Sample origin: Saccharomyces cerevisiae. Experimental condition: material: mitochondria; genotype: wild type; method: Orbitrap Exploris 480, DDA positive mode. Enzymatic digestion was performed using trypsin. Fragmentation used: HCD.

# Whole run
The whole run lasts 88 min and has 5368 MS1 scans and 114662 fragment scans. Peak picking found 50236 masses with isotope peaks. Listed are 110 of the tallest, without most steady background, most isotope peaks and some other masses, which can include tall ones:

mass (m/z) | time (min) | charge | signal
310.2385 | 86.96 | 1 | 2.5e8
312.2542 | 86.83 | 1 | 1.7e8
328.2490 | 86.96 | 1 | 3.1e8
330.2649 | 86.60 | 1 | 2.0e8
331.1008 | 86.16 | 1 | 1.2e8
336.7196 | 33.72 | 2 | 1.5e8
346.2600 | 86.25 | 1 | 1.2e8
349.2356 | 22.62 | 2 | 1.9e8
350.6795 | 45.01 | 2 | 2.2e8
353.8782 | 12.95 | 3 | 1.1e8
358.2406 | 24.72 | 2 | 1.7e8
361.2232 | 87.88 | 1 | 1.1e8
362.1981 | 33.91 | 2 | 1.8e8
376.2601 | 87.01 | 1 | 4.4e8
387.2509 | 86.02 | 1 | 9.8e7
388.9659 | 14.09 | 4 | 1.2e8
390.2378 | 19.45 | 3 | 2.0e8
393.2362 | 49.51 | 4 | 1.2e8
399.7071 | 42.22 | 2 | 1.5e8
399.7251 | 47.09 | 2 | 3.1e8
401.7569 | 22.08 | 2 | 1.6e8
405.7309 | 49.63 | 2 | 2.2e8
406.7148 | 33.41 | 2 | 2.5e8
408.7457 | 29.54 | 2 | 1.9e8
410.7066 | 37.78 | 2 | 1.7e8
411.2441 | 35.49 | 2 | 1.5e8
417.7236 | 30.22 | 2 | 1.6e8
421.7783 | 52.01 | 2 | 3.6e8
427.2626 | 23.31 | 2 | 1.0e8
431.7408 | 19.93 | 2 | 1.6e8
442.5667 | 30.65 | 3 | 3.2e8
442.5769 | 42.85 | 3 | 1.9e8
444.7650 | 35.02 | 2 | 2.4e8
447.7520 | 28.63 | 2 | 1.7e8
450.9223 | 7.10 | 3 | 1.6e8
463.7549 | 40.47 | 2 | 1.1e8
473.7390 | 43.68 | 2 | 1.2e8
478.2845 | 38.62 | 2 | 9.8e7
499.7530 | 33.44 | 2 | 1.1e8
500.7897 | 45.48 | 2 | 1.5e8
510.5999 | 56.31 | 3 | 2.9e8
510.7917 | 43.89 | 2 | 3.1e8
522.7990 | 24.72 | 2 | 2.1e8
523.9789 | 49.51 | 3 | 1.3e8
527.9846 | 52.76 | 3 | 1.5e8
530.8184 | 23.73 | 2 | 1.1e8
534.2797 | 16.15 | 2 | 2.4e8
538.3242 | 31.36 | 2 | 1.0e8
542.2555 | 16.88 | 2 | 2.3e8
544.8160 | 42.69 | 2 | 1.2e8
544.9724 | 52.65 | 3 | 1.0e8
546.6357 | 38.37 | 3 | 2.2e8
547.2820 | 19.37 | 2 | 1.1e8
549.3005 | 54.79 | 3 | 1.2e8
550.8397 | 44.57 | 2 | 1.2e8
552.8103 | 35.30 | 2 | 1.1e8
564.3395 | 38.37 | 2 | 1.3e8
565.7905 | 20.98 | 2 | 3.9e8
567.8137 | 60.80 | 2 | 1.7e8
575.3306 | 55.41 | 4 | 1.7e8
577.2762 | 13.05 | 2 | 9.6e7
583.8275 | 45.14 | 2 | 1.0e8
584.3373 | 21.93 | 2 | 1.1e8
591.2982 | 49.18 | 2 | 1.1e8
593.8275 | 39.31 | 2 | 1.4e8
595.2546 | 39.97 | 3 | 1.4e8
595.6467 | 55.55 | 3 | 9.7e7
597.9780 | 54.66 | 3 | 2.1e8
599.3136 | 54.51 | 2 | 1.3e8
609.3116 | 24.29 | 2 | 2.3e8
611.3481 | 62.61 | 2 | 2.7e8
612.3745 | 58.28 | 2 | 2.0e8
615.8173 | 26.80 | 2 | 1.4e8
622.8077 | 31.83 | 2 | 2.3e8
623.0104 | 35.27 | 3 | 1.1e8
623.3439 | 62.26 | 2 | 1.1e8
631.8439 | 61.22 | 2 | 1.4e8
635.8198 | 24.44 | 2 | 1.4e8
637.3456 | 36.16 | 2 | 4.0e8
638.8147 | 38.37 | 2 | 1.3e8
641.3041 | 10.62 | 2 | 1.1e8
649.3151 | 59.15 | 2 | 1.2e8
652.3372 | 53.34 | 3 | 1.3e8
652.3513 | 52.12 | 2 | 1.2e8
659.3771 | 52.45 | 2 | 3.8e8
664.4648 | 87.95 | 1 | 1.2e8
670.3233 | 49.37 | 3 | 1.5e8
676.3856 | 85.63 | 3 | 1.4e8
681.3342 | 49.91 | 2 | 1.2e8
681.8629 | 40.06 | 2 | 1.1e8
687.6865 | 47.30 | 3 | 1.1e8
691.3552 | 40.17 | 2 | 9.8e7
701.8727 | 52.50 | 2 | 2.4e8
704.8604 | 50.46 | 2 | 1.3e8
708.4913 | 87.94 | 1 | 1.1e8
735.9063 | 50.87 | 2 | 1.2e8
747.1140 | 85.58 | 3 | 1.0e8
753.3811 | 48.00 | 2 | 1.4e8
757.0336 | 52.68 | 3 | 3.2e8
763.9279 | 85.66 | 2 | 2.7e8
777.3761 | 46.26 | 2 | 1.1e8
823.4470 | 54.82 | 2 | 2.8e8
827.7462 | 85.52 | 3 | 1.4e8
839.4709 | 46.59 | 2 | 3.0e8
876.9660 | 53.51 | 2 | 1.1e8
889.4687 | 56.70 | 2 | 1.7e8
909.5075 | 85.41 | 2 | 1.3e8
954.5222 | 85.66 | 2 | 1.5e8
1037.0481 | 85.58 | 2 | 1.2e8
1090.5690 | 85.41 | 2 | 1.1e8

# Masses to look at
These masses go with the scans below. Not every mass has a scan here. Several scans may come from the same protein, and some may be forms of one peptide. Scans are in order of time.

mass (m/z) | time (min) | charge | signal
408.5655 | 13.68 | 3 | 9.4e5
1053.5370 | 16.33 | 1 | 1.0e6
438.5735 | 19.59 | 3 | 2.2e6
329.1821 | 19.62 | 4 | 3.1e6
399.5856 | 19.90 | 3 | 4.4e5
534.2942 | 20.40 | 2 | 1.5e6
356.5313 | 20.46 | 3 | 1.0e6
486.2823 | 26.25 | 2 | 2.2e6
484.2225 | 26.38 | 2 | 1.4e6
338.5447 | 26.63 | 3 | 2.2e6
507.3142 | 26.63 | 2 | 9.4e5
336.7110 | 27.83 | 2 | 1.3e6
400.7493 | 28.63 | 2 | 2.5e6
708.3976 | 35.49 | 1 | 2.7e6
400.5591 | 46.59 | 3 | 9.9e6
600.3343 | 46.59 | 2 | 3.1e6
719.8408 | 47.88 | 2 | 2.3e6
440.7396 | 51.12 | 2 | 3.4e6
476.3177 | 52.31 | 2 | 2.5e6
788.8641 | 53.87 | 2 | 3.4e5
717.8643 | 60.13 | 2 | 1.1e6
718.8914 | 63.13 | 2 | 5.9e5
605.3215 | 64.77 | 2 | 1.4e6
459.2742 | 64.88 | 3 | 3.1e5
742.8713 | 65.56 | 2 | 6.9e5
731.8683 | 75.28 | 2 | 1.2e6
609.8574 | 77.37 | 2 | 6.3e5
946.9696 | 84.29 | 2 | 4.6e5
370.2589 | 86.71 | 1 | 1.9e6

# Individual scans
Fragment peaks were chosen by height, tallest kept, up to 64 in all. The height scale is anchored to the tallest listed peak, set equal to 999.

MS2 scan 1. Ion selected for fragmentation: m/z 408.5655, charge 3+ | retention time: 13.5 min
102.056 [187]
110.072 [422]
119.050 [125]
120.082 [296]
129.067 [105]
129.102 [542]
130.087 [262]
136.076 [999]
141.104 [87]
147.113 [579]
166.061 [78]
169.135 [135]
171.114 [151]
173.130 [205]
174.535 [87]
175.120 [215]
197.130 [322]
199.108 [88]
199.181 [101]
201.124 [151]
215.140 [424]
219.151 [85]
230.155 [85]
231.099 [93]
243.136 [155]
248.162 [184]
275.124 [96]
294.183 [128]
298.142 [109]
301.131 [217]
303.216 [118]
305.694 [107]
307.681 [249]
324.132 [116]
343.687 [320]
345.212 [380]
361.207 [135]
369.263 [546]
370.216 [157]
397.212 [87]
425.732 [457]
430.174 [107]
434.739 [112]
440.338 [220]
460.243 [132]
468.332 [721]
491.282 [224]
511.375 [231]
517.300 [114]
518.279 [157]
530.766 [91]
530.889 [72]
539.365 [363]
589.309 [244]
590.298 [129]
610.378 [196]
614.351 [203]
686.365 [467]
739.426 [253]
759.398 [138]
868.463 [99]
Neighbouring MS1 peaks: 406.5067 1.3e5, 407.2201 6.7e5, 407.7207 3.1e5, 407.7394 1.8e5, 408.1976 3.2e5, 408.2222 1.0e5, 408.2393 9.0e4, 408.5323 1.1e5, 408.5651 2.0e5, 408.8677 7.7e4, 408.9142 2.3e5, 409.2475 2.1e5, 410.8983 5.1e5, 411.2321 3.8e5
Sequences that fit:
- EILEEGLHKR (confidence 99%)
Protein: Alanine--glyoxylate aminotransferase 1 (AGX1, P43567)
Peak labels: a(1) = 102.06, imm H = 110.07, y(1) = 175.12, a(2) = 215.14, b(2) = 243.14, y(2) = 303.22, y(5)²⁺ = 305.69, y(6)-H2O²⁺ = 361.21, y(6)²⁺ = 370.22, y(7)-H2O²⁺ = 425.73, y(7)²⁺ = 434.74, y(8)²⁺ = 491.28, y(5) = 610.38, y(6) = 739.43, y(7) = 868.46
Probable co-eluting peptide: RVIVAPASHFK, 3+, precursor 408.91. Ions: y(1) = 147.11, y(2) = 294.18, b(3) = 369.26, b(4) = 468.33, y(4) = 518.28, y(5) = 589.31, y(6) = 686.37

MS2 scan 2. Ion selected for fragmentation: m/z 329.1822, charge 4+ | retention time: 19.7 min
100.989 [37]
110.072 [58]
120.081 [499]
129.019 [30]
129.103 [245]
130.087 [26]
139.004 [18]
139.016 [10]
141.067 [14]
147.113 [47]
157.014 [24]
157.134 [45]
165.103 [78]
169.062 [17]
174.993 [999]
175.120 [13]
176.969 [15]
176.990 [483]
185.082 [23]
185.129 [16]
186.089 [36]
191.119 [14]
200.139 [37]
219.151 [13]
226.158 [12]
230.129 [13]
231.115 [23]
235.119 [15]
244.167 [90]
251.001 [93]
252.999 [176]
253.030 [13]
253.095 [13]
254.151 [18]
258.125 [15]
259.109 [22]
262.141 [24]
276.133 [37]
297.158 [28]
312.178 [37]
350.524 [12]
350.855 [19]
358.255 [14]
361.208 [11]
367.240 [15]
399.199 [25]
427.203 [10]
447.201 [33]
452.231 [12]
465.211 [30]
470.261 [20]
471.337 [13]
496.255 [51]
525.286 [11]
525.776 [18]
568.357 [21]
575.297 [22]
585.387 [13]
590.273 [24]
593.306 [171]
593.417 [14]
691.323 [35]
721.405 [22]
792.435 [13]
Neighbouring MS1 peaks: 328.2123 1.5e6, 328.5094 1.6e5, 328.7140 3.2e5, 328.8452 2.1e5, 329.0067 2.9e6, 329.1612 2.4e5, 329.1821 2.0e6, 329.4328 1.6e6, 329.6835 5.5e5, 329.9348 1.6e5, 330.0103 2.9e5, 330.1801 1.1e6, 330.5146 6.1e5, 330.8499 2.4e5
Sequences that fit:
- VFQFAKPPHDK (confidence 99%)
Protein: Thiosulfate sulfurtransferase RDL2, mitochondrial (RDL2, Q08742)
Peak labels: imm H = 110.07, imm F = 120.08, y(1)-H2O = 129.10, y(1)-NH3 = 130.09, y(1) = 147.11, a(2) = 219.15, y(2) = 262.14, y(5)²⁺ = 297.16, b(6)²⁺ = 361.21, y(3) = 399.20, int. PPHD = 447.20, y(8)²⁺ = 470.26, y(4) = 496.26, y(9)-H2O²⁺ = 525.29, y(9)-NH3²⁺ = 525.78, b(5)-H2O = 575.30, b(5) = 593.31, b(6) = 721.41, y(7) = 792.44

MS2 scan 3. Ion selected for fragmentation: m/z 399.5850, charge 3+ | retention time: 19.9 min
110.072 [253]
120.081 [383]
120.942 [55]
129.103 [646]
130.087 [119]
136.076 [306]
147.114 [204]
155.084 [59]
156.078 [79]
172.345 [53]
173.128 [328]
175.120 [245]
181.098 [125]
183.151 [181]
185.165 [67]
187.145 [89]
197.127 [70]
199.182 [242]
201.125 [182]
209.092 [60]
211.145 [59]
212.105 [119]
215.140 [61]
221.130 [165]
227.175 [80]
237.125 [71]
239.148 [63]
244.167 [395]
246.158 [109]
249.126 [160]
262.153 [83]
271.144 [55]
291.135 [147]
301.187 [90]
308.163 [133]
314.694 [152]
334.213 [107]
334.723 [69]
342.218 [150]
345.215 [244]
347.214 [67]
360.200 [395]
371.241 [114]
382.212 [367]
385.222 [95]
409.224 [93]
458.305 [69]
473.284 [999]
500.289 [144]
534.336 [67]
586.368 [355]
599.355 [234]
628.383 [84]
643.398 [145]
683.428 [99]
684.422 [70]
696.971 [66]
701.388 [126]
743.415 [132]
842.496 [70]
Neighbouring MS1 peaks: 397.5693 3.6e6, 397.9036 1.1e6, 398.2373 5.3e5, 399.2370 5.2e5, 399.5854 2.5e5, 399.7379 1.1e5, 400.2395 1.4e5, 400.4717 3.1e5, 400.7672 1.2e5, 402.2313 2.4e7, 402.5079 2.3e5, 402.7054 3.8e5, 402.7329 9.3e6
Sequences that fit:
- KLLVDVREPK (confidence 90%)
Protein: Thiosulfate sulfurtransferase RDL2, mitochondrial (RDL2, Q08742)
Peak labels: y(1)-H2O = 129.10, y(1)-NH3 = 130.09, y(1) = 147.11, y(2) = 244.17, y(5)²⁺ = 314.69, b(6)²⁺ = 334.72, y(5) = 628.38, y(6) = 743.42

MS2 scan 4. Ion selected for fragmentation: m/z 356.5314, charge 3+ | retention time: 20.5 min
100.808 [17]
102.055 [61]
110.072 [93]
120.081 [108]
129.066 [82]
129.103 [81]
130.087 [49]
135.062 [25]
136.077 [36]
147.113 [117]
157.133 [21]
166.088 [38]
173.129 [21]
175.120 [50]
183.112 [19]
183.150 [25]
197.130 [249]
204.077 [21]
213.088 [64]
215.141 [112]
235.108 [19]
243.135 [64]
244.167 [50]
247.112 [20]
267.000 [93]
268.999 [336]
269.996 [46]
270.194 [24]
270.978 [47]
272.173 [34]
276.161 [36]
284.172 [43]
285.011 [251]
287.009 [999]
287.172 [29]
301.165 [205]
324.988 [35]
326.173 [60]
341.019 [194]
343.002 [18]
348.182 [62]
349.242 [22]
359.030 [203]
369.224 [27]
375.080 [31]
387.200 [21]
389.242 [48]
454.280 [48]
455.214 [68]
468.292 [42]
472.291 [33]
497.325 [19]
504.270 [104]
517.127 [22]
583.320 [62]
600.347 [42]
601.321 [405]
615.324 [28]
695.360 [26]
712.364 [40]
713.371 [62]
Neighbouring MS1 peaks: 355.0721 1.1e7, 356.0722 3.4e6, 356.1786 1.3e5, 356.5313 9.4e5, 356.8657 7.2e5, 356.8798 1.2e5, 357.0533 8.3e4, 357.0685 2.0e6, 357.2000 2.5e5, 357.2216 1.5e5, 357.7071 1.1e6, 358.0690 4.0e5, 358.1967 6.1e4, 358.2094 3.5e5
Compared with scan 1, this peptide measures about 156.10 Da lighter. Recurring here: scan 1's b(2). Shifted by that mass: that scan's y(2) to 147.11 (y(1) here), y(5) to 454.28 (y(4) here), y(6) to 583.32 (y(5) here), y(7) to 712.36 (y(6) here).
Sequences that fit:
- EILEEGLHK (confidence 90%)
Protein: Alanine--glyoxylate aminotransferase 1 (AGX1, P43567)
Peak labels: a(1) = 102.06, imm H = 110.07, y(1)-H2O = 129.10, y(1)-NH3 = 130.09, y(1) = 147.11, a(2) = 215.14, b(2) = 243.14, y(2) = 284.17, y(4) = 454.28, y(5) = 583.32, y(6) = 712.36

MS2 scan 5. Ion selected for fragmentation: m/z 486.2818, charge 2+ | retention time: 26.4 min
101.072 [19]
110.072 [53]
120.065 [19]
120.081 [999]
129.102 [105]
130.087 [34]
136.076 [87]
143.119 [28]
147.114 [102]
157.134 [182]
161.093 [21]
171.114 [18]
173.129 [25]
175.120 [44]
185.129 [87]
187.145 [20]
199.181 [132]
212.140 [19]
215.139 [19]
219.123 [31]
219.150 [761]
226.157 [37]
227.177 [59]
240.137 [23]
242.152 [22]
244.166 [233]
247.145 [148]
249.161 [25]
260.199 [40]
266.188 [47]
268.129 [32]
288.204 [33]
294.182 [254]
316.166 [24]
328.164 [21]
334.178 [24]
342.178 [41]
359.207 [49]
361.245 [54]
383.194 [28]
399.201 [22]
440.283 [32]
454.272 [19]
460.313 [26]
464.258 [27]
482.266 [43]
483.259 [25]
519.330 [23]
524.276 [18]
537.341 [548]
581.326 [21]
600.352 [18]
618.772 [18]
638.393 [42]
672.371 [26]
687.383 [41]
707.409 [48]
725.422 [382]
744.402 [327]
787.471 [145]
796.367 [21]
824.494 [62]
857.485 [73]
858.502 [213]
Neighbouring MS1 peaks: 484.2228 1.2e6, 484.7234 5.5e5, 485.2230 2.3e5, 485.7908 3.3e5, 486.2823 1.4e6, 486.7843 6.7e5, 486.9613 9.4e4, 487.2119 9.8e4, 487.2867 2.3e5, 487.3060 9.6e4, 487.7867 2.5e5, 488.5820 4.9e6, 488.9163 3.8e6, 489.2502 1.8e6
Sequences that fit:
- FVSTPPVPK (confidence 99%)
Protein: Protein MSS2, mitochondrial (MSS2, P40990)
Peak labels: imm F = 120.08, y(1)-H2O = 129.10, y(1)-NH3 = 130.09, y(1) = 147.11, a(2) = 219.15, y(2)-H2O = 226.16, y(2) = 244.17, b(2) = 247.15, int. PPV = 294.18, b(3)-H2O = 316.17, b(3) = 334.18, int. STPP = 383.19, y(5) = 537.34, y(6) = 638.39, y(7)-H2O = 707.41, y(7) = 725.42, y(8) = 824.49

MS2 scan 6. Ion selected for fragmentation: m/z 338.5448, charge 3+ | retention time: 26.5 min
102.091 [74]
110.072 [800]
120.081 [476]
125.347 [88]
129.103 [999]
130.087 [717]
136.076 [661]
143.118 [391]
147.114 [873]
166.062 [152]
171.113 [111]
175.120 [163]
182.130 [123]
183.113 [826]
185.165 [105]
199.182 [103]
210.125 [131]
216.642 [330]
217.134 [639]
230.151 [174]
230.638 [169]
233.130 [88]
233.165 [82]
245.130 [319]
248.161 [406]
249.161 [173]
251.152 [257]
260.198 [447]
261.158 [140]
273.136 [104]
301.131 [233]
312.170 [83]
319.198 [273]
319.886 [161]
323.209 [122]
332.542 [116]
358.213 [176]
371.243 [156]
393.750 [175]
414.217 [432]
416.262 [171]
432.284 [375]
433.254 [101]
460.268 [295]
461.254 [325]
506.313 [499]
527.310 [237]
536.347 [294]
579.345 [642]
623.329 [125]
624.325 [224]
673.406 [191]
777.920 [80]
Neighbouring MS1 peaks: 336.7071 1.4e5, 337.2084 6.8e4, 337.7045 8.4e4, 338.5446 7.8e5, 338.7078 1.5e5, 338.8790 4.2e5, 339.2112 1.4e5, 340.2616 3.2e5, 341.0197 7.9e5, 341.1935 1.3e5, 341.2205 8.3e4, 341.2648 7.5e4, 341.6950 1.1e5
Sequences that fit:
- QVIHYIIK (confidence 99%)
Protein: Mitochondrial pyruvate carrier 3 (MPC3, P53311)
Peak labels: imm H = 110.07, y(1)-H2O = 129.10, y(1)-NH3 = 130.09, imm Y = 136.08, y(1) = 147.11, b(2)-H2O = 210.13, b(4)-H2O²⁺ = 230.64, y(2) = 260.20, b(5)-H2O²⁺ = 312.17, b(3)-H2O = 323.21, precursor-H2O³⁺ = 332.54, y(6)²⁺ = 393.75, int. IHY = 414.22, b(4)-H2O = 460.27, b(4)-NH3 = 461.25, y(4) = 536.35, b(5)-H2O = 623.33, y(5) = 673.41

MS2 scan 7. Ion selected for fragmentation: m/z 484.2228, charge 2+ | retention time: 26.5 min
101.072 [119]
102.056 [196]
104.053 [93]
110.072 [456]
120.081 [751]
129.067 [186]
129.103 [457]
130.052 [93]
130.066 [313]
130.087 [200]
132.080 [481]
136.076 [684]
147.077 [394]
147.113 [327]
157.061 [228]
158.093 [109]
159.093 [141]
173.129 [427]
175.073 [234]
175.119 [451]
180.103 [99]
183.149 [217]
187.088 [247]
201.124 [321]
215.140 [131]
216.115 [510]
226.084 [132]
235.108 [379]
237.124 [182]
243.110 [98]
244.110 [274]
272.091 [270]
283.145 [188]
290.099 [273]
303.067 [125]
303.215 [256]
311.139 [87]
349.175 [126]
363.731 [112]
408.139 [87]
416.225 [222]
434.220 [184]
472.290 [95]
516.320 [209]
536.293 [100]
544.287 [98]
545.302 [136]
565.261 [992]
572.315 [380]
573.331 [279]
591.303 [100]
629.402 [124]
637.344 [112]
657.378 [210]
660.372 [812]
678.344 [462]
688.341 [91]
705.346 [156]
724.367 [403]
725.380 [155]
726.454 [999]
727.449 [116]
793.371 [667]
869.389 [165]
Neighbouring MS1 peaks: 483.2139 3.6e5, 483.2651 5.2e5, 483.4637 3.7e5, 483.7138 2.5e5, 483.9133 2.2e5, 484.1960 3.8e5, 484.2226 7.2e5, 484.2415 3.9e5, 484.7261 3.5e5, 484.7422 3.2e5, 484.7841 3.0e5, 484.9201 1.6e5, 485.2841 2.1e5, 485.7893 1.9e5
Sequences that fit:
- SSDIMQMR (confidence 99%)
Protein: Protein MSS2, mitochondrial (MSS2, P40990)
Peak labels: imm Q = 101.07, imm M = 104.05, a(2) = 147.08, b(2)-H2O = 157.06, y(1)-NH3 = 158.09, b(2) = 175.07, y(1) = 175.12, b(3)-H2O = 272.09, b(3) = 290.10, y(3) = 434.22, y(4) = 565.26, y(5) = 678.34, y(6) = 793.37

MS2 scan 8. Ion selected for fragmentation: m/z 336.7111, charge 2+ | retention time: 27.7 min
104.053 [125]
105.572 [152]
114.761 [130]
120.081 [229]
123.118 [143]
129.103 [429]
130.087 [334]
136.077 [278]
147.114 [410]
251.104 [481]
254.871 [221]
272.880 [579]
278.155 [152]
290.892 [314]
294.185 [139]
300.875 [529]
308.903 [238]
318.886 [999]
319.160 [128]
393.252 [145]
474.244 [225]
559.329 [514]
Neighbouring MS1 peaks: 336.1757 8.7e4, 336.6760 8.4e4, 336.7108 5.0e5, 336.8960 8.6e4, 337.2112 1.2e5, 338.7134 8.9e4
Sequences that fit: not identified

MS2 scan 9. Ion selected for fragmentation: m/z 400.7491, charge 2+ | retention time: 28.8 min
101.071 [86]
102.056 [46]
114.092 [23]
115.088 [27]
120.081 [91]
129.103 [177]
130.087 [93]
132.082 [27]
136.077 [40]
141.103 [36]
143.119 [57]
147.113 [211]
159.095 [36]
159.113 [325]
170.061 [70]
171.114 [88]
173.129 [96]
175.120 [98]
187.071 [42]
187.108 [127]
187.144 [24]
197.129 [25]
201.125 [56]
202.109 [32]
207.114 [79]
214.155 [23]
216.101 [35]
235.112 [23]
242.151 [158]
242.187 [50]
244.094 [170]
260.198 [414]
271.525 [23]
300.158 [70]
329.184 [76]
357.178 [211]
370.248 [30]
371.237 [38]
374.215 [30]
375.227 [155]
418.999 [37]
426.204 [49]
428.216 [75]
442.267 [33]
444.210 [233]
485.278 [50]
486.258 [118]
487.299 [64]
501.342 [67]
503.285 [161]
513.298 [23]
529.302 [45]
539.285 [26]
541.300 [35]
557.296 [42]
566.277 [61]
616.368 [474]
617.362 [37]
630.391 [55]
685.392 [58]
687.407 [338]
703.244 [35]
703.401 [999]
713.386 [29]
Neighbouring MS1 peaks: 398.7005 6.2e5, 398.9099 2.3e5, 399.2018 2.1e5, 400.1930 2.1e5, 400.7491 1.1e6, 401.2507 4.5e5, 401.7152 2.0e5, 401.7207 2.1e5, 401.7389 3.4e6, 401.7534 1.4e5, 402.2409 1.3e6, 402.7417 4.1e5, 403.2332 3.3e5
Sequences that fit:
- LGEIQIK (confidence 98%)
Protein: Protein MSS2, mitochondrial (MSS2, P40990)
Peak labels: imm Q = 101.07, imm E = 102.06, y(1)-H2O = 129.10, y(1)-NH3 = 130.09, a(2) = 143.12, y(1) = 147.11, b(2) = 171.11, y(2)-H2O = 242.19, y(2) = 260.20, b(3) = 300.16, y(3)-H2O = 370.25, int. GEIQ = 428.22, y(4) = 501.34, b(5) = 541.30, y(5) = 630.39, y(6) = 687.41

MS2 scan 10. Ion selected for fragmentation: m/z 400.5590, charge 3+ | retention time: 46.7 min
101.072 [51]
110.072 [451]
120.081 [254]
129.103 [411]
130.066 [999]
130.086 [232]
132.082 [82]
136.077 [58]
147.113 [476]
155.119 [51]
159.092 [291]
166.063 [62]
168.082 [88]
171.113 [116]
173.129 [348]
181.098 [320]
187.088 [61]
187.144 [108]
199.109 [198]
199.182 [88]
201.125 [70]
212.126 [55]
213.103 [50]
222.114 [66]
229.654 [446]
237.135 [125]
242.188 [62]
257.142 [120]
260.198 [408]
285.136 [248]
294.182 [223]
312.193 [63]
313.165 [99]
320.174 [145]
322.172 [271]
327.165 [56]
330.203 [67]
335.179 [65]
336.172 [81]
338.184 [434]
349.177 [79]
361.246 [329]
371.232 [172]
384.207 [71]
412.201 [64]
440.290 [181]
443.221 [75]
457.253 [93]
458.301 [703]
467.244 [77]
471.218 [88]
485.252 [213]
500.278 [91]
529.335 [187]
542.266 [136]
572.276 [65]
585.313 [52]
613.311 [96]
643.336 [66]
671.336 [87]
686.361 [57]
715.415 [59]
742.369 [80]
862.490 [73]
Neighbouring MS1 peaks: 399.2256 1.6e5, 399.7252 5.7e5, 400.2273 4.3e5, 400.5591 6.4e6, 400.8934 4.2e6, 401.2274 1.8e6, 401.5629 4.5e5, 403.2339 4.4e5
Sequences that fit:
- TVHFWAPTLK (confidence 99%)
Protein: Mitochondrial pyruvate carrier 3 (MPC3, P53311) (or a close relative)
Peak labels: imm H = 110.07, imm F = 120.08, y(1)-H2O = 129.10, y(1)-NH3 = 130.09, y(1) = 147.11, imm W = 159.09, int. PT-CO = 171.11, a(2) = 173.13, int. PT-H2O = 181.10, int. PT = 199.11, b(2) = 201.13, y(4)²⁺ = 229.65, int. VH = 237.14, y(2)-H2O = 242.19, int. HF-CO = 257.14, y(2) = 260.20, int. HF = 285.14, int. PTL-H2O = 294.18, int. PTL = 312.19, b(3)-H2O = 320.17, b(5)-H2O²⁺ = 327.17, b(5)²⁺ = 336.17, b(3) = 338.18, y(3) = 361.25, int. VHF = 384.21, y(4)-H2O = 440.29, y(4) = 458.30, b(4)-H2O = 467.24, int. HFW = 471.22, b(4) = 485.25, y(8)²⁺ = 500.28, y(5) = 529.34, a(5) = 643.34, b(5) = 671.34, y(6) = 715.42, b(6) = 742.37, y(7) = 862.49

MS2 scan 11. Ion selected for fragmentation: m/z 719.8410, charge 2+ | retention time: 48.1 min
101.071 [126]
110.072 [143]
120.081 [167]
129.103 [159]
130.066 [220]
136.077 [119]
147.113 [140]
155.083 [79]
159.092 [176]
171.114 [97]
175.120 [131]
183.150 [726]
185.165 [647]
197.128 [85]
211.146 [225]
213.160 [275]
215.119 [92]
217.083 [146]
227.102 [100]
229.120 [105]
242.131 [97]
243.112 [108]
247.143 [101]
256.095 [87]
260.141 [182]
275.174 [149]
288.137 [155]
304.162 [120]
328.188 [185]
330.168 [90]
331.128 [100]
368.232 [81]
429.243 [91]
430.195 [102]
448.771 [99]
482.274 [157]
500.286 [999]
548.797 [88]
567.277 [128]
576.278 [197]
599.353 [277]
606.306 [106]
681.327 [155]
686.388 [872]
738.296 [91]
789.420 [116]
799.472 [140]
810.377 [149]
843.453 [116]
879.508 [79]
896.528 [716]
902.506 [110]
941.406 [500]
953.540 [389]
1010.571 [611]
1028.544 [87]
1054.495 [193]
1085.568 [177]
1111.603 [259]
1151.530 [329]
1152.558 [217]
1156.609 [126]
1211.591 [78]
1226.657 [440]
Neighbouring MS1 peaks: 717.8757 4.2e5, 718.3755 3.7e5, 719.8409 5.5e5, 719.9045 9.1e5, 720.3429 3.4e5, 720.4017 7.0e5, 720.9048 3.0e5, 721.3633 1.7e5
Sequences that fit:
- WTPIMENYEAGK (confidence 99%)
Protein: Alanine--glyoxylate aminotransferase 1 (AGX1, P43567)
Peak labels: y(1)-H2O = 129.10, imm Y = 136.08, y(1) = 147.11, imm W = 159.09, a(2) = 260.14, y(3) = 275.17, b(2) = 288.14, y(5) = 567.28, y(10)²⁺ = 576.28, y(6) = 681.33, y(7) = 810.38, y(8) = 941.41, y(9) = 1054.50, y(10) = 1151.53

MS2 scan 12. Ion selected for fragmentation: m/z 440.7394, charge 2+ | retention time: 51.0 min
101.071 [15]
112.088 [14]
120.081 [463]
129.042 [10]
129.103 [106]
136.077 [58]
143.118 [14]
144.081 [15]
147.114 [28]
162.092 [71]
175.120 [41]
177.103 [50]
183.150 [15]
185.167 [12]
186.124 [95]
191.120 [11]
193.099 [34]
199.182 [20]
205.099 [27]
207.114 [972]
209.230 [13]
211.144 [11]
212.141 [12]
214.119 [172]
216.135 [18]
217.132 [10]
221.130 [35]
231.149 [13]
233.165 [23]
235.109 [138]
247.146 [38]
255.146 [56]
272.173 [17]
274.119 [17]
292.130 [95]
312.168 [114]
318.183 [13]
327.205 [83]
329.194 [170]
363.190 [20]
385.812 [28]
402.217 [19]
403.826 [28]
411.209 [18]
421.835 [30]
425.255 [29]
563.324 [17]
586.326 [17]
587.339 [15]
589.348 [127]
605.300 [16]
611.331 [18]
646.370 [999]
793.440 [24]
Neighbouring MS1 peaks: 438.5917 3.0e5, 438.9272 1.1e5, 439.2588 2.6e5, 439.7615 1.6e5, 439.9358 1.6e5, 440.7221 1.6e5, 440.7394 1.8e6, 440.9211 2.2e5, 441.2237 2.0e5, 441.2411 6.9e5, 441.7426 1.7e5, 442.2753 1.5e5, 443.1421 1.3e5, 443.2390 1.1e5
Sequences that fit:
- SFGFLGPR (confidence 99%)
Protein: Genetic interactor of prohibitin 7, mitochondrial (GEP7, P53171)
Peak labels: imm R-NH3 = 112.09, imm F = 120.08, y(1) = 175.12, int. FG-CO = 177.10, int. FG = 205.10, a(2) = 207.11, b(2) = 235.11, y(2)-NH3 = 255.15, y(2) = 272.17, b(3)-H2O = 274.12, b(3) = 292.13, y(3)-NH3 = 312.17, int. GFL = 318.18, y(3) = 329.19, y(4)-NH3 = 425.26, y(5) = 589.35, y(6) = 646.37, y(7) = 793.44

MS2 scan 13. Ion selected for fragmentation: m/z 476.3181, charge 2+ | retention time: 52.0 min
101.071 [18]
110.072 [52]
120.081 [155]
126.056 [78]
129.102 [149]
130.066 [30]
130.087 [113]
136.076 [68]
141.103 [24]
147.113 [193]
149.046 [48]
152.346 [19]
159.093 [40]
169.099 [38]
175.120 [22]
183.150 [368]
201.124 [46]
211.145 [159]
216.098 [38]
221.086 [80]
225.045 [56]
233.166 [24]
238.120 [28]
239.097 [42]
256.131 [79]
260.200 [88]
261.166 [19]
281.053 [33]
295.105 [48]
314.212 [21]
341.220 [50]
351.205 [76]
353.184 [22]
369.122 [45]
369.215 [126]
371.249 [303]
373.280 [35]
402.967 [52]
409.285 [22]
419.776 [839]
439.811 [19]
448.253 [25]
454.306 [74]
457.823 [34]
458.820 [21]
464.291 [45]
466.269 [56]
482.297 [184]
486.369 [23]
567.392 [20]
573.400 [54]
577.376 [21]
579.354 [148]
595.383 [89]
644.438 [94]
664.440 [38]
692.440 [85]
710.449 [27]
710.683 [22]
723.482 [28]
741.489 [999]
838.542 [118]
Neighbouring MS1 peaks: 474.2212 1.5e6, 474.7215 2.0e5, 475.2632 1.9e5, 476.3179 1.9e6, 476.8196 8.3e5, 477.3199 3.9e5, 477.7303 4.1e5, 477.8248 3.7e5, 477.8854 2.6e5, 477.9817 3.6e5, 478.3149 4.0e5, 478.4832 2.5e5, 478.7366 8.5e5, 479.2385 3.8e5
Sequences that fit:
- IPPASLLLK (confidence 99%)
Protein: Genetic interactor of prohibitin 7, mitochondrial (GEP7, P53171)
Peak labels: y(1)-H2O = 129.10, y(1)-NH3 = 130.09, int. PA-CO = 141.10, y(1) = 147.11, int. PA = 169.10, a(2) = 183.15, int. SL = 201.12, b(2) = 211.15, int. PAS-H2O = 238.12, int. PAS = 256.13, y(2) = 260.20, y(6)-NH3²⁺ = 314.21, int. PPAS = 353.18, int. PASL = 369.22, y(7)²⁺ = 371.25, y(3) = 373.28, y(8)²⁺ = 419.78, b(5)-H2O = 448.25, b(5) = 466.27, int. PASLL = 482.30, y(4) = 486.37, y(5) = 573.40, b(6) = 579.35, int. PASLLL = 595.38, y(6) = 644.44, a(7) = 664.44, b(7) = 692.44, y(7)-H2O = 723.48, y(7) = 741.49, y(8) = 838.54

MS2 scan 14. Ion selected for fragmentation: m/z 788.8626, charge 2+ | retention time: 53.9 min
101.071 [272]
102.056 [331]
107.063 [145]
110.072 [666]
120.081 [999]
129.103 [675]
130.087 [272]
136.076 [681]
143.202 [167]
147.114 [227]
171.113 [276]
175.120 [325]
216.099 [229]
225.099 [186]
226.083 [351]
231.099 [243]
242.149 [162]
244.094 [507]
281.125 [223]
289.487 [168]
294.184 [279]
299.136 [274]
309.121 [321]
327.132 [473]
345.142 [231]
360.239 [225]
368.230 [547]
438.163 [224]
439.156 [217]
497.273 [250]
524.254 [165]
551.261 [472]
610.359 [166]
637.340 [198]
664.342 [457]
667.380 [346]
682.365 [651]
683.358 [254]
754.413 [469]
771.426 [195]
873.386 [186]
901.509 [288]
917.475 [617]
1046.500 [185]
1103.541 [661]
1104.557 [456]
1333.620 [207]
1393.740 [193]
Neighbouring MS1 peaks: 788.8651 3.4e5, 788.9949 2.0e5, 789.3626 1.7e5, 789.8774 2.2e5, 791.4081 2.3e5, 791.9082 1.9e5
Sequences that fit:
- ENTEGEYSGIEHIV (confidence 99%)
Protein: Isocitrate dehydrogenase [NAD] subunit 2, mitochondrial (IDH2, P28241)
Peak labels: a(1) = 102.06, imm H = 110.07, imm Y = 136.08, int. GI = 171.11, a(2) = 216.10, b(2)-H2O = 226.08, int. TE = 231.10, b(2) = 244.09, b(3)-H2O = 327.13, b(3) = 345.14, y(3) = 368.23, y(4) = 497.27, y(5) = 610.36, y(6) = 667.38, y(7) = 754.41, y(8) = 917.48, y(10) = 1103.54, y(12) = 1333.62

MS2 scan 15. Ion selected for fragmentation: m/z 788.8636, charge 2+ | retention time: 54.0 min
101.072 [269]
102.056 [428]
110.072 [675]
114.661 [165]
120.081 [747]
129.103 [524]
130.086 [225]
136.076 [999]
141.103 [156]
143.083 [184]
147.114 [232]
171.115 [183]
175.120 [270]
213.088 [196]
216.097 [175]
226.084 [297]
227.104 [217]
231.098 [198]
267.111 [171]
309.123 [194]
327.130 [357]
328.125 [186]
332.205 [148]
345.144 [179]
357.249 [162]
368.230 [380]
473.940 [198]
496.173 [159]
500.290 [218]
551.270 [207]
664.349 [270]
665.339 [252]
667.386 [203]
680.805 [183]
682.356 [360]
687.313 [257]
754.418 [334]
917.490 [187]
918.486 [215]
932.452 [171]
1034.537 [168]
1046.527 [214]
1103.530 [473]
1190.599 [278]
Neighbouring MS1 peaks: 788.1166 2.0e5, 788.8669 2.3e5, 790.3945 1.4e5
Same precursor as scan 14 and at about the same time. Shared peaks include that scan's b(3), y(3), y(6), y(7) and y(8).
Sequences that fit:
- ENTEGEYSGIEHIV (confidence 99%)
Protein: Isocitrate dehydrogenase [NAD] subunit 2, mitochondrial (IDH2, P28241)
Peak labels: a(1) = 102.06, imm H = 110.07, imm Y = 136.08, a(2) = 216.10, b(2)-H2O = 226.08, b(3)-H2O = 327.13, b(3) = 345.14, y(3) = 368.23, y(6) = 667.39, y(7) = 754.42, y(8) = 917.49, y(8) M+1 = 918.49, y(9) = 1046.53

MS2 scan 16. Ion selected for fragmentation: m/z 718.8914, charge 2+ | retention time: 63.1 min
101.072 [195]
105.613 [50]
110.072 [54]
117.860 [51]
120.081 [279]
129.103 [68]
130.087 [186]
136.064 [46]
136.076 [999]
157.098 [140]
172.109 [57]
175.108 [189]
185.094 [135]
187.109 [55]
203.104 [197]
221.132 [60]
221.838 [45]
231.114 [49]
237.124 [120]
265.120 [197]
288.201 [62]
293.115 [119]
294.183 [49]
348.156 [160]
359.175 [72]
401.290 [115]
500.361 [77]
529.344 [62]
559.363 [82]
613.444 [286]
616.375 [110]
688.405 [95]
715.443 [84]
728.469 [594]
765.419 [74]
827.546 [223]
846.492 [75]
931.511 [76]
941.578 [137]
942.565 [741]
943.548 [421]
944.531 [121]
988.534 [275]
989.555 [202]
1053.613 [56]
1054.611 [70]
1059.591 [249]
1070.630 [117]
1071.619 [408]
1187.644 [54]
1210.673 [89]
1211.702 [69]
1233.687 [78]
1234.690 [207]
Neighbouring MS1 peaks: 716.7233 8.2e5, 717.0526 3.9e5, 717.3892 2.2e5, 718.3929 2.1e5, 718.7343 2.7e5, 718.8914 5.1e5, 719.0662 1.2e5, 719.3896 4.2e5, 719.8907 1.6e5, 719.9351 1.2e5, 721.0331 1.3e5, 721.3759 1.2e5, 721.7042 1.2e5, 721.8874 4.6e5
Sequences that fit:
- TTYEN(deam)VDLVLIR (confidence 95%)
Protein: Isocitrate dehydrogenase [NAD] subunit 2, mitochondrial (IDH2, P28241)
Peak labels: imm Y = 136.08, a(2) = 175.11, b(2)-H2O = 185.09, b(2) = 203.10, int. TY-CO = 237.12, int. TY = 265.12, y(2) = 288.20, int. YE = 293.12, b(3)-H2O = 348.16, y(3) = 401.29, y(4) = 500.36, y(5) = 613.44, y(6) = 728.47, y(7) = 827.55, y(8) = 942.57, y(9)-H2O = 1053.61, y(9)-H2O M+1 = 1054.61, y(9) = 1071.62, y(10) = 1234.69

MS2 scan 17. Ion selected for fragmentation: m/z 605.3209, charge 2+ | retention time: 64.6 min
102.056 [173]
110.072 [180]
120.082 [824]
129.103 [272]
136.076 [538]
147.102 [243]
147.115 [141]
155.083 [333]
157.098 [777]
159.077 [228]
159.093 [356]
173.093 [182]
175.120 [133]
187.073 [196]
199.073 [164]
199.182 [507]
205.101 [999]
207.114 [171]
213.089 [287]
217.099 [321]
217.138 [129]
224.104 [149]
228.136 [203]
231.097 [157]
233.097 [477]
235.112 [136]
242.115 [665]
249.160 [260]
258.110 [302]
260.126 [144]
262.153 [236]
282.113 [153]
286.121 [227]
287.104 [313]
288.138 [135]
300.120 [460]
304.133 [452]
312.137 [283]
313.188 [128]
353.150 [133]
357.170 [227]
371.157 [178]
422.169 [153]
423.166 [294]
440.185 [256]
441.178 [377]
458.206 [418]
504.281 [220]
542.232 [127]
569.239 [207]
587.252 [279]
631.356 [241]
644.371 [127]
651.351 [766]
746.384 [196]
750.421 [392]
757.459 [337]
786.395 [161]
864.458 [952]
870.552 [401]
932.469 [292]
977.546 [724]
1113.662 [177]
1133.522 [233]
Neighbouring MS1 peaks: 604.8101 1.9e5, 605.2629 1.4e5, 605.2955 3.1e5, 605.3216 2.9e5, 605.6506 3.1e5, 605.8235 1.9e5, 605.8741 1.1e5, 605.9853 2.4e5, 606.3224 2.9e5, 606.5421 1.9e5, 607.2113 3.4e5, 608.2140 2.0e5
Sequences that fit:
- TMINVFLESR (confidence 99%)
Protein: Protein MSS2, mitochondrial (MSS2, P40990)
Peak labels: imm E = 102.06, imm F = 120.08, y(1) = 175.12, a(2) = 205.10, b(2) = 233.10, y(2) = 262.15, y(4) = 504.28, y(5) = 651.35, y(6) = 750.42, y(7) = 864.46, y(8) = 977.55

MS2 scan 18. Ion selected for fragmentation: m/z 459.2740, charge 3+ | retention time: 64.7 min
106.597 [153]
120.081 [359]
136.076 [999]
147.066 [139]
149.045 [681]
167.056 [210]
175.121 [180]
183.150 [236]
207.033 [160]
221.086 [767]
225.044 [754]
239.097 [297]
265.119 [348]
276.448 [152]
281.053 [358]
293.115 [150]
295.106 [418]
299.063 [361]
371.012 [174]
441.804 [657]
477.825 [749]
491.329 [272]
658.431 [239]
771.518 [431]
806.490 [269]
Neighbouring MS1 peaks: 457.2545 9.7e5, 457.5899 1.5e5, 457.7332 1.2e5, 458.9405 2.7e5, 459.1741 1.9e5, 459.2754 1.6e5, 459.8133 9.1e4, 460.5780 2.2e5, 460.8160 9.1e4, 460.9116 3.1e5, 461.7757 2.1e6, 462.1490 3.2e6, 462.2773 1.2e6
Sequences that fit:
- YETPLIELLKR as its M+1 isotope (confidence 99%)
Protein: [Pyruvate dehydrogenase (acetyl-transferring)] kinase 2, mitochondrial (PKP2, P53170)
Peak labels: imm Y = 136.08, y(1) = 175.12, a(2) = 265.12, b(2) = 293.12, y(8)²⁺ = 491.33, y(5) = 658.43, y(6) = 771.52

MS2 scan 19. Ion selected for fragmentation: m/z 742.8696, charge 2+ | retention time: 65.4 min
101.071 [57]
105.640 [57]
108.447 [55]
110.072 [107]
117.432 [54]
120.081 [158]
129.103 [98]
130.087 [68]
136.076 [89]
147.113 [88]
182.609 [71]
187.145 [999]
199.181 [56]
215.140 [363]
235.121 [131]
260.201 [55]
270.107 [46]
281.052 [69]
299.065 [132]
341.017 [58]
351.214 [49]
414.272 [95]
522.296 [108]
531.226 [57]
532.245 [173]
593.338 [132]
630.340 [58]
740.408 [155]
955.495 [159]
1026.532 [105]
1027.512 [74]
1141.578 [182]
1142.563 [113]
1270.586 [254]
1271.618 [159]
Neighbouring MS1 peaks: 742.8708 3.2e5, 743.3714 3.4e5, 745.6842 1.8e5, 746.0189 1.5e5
Sequences that fit:
- TLEDASQFADFIK (confidence 99%)
Protein: [Pyruvate dehydrogenase (acetyl-transferring)] kinase 2, mitochondrial (PKP2, P53170)
Peak labels: imm Q = 101.07, imm F = 120.08, y(1)-H2O = 129.10, y(1)-NH3 = 130.09, y(1) = 147.11, a(2) = 187.15, b(2) = 215.14, y(2) = 260.20, y(4) = 522.30, y(5) = 593.34, y(6) = 740.41, y(8) = 955.50, y(9) = 1026.53, y(11) = 1270.59

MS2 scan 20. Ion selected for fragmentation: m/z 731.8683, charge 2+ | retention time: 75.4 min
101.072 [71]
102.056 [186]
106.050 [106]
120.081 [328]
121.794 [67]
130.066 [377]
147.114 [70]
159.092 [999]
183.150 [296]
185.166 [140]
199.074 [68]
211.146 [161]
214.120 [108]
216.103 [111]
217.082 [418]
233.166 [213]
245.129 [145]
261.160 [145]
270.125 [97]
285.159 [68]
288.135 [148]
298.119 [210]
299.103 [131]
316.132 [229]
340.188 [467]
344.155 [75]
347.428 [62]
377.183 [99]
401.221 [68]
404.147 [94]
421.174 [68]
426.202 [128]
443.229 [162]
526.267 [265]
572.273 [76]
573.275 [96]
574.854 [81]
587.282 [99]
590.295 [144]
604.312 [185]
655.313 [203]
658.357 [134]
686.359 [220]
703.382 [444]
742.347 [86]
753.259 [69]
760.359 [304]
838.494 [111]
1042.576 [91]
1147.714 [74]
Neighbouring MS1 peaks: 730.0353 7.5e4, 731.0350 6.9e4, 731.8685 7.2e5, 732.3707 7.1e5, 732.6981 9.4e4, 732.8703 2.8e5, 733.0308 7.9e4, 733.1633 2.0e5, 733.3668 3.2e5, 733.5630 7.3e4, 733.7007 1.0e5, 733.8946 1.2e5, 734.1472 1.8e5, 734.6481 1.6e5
Sequences that fit:
- IFSAANVPIEWES (confidence 85%)
Protein: Isocitrate dehydrogenase [NAD] subunit 2, mitochondrial (IDH2, P28241)
Peak labels: imm E = 102.06, y(1) = 106.05, imm F = 120.08, imm W = 159.09, int. PI-CO = 183.15, int. PI = 211.15, int. NV = 214.12, y(2)-H2O = 217.08, a(2) = 233.17, b(2) = 261.16, int. ANV = 285.16, int. EW-CO = 288.14, int. EW-H2O = 298.12, int. EW = 316.13, int. PIE = 340.19, int. FSAA = 377.18, b(4)-H2O = 401.22, y(3) = 421.17, int. PIEW = 526.27, b(6)-NH3 = 587.28, b(6) = 604.31, int. PIEWE = 655.31, b(7)-NH3 = 686.36, b(7) = 703.38, y(6)-H2O = 742.35, y(6) = 760.36, b(10) = 1042.58

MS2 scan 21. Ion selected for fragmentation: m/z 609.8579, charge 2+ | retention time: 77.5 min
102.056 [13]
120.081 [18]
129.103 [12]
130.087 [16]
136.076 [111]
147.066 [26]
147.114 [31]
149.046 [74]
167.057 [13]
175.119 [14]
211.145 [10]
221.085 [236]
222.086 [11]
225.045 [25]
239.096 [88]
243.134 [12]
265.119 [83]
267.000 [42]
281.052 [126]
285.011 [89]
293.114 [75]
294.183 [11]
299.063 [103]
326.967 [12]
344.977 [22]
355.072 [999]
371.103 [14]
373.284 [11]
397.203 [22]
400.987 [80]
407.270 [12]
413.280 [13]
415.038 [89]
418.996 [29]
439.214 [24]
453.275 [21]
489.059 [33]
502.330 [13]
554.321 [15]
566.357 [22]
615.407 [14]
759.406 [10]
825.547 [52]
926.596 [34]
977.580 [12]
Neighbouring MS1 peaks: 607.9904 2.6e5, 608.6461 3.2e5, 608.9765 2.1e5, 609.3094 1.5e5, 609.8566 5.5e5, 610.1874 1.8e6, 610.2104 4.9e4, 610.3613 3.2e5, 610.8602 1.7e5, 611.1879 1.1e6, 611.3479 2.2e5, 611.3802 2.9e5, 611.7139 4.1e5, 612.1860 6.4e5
Sequences that fit:
- YETPLIELLK (confidence 99%)
Protein: [Pyruvate dehydrogenase (acetyl-transferring)] kinase 2, mitochondrial (PKP2, P53170)
Peak labels: imm E = 102.06, y(1)-H2O = 129.10, y(1)-NH3 = 130.09, imm Y = 136.08, y(1) = 147.11, a(2) = 265.12, b(2) = 293.11, y(3) = 373.28, y(7)²⁺ = 413.28, y(4) = 502.33, y(5) = 615.41, y(7) = 825.55, y(8) = 926.60

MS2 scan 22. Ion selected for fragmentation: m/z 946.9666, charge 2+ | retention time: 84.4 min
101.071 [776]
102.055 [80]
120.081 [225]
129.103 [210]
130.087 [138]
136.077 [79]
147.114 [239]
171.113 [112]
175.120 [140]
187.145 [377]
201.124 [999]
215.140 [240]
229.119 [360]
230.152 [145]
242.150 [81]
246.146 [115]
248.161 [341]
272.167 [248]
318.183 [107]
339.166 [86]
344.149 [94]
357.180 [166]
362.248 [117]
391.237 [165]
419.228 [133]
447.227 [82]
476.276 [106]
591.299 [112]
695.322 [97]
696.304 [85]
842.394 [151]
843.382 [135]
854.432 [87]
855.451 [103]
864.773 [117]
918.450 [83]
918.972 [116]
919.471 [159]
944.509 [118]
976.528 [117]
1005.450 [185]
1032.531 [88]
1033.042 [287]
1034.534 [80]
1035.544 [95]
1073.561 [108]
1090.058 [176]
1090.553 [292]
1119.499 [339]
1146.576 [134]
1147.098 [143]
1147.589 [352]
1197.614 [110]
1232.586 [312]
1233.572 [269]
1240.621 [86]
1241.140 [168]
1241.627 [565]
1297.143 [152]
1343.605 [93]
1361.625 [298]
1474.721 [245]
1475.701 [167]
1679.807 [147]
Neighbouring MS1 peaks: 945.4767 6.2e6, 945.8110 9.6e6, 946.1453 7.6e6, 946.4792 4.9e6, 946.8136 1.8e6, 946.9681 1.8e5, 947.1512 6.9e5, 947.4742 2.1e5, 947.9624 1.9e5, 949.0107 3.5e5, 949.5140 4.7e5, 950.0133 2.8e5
Sequences that fit:
- TLGFLELNYFNNYER (confidence 99%)
Protein: Protein MSS2, mitochondrial (MSS2, P40990)
Peak labels: imm E = 102.06, imm F = 120.08, imm Y = 136.08, y(1) = 175.12, a(2) = 187.15, b(2) = 215.14, b(3) = 272.17, int. LGF = 318.18, int. ELN = 357.18, a(4) = 391.24, b(4) = 419.23, int. GFLE = 447.23, y(5) = 695.32, y(6) = 842.39, y(7) = 1005.45, b(9)-NH3 = 1034.53, b(9)-NH3 M+1 = 1035.54, y(8) = 1119.50, y(9) = 1232.59, y(10)-H2O = 1343.61, y(10) = 1361.63, y(11) = 1474.72

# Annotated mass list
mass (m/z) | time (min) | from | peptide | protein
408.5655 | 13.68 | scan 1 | EILEEGLHKR | AGX1
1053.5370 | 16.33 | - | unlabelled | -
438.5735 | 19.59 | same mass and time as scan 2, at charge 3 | VFQFAKPPHDK | RDL2
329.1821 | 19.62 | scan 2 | VFQFAKPPHDK | RDL2
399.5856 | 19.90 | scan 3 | KLLVDVREPK | RDL2
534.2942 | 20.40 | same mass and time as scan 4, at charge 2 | EILEEGLHK | AGX1
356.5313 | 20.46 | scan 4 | EILEEGLHK | AGX1
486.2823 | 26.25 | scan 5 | FVSTPPVPK | MSS2
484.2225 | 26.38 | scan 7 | SSDIMQMR | MSS2
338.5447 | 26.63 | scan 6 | QVIHYIIK | MPC3
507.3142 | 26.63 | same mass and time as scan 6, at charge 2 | QVIHYIIK | MPC3
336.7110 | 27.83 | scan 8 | unlabelled | -
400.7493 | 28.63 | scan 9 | LGEIQIK | MSS2
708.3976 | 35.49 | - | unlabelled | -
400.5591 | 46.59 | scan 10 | TVHFWAPTLK | MPC3 (or a close relative)
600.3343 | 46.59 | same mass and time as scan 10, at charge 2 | TVHFWAPTLK | MPC3 (or a close relative)
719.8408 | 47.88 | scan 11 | WTPIMENYEAGK | AGX1
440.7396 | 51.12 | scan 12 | SFGFLGPR | GEP7
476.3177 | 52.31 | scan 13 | IPPASLLLK | GEP7
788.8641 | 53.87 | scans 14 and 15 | ENTEGEYSGIEHIV | IDH2
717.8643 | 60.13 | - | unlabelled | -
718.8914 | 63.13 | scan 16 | TTYEN(deam)VDLVLIR | IDH2
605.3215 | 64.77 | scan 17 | TMINVFLESR | MSS2
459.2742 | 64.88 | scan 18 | YETPLIELLKR as its M+1 isotope | PKP2
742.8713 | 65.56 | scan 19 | TLEDASQFADFIK | PKP2
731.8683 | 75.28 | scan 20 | IFSAANVPIEWES | IDH2
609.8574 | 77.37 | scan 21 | YETPLIELLK | PKP2
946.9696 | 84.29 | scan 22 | TLGFLELNYFNNYER | MSS2
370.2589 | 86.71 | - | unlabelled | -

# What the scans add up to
- Scans 1, 4 and 11: 3 peptides of Alanine--glyoxylate aminotransferase 1 (AGX1, P43567). These scans cover residues 241-252 and 273-282 of its 385 residues.
- Scans 2 and 3: 2 peptides of Thiosulfate sulfurtransferase RDL2, mitochondrial (RDL2, Q08742). These scans cover residues 49-58 and 90-100 of its 149 residues.
- Scans 5, 7, 9, 17 and 22: 5 peptides of Protein MSS2, mitochondrial (MSS2, P40990). These scans cover residues 8-16, 71-78, 198-204, 265-279 and 330-339 of its 351 residues.
- Scans 6 and 10: 2 peptides of Mitochondrial pyruvate carrier 3 (MPC3, P53311). These scans cover residues 22-31 and 109-116 of its 146 residues. 1 of the peptides could also come from a close relative.
- Scans 12 and 13: 2 peptides of Genetic interactor of prohibitin 7, mitochondrial (GEP7, P53171). These scans cover residues 43-51 and 178-185 of its 287 residues.
- Scans 14, 15, 16 and 20: 3 peptides of Isocitrate dehydrogenase [NAD] subunit 2, mitochondrial (IDH2, P28241). These scans cover residues 58-70 and 139-164 of its 369 residues.
- Scans 18, 19 and 21: 3 peptides of [Pyruvate dehydrogenase (acetyl-transferring)] kinase 2, mitochondrial (PKP2, P53170). These scans cover residues 157-169 and 426-436 of its 491 residues.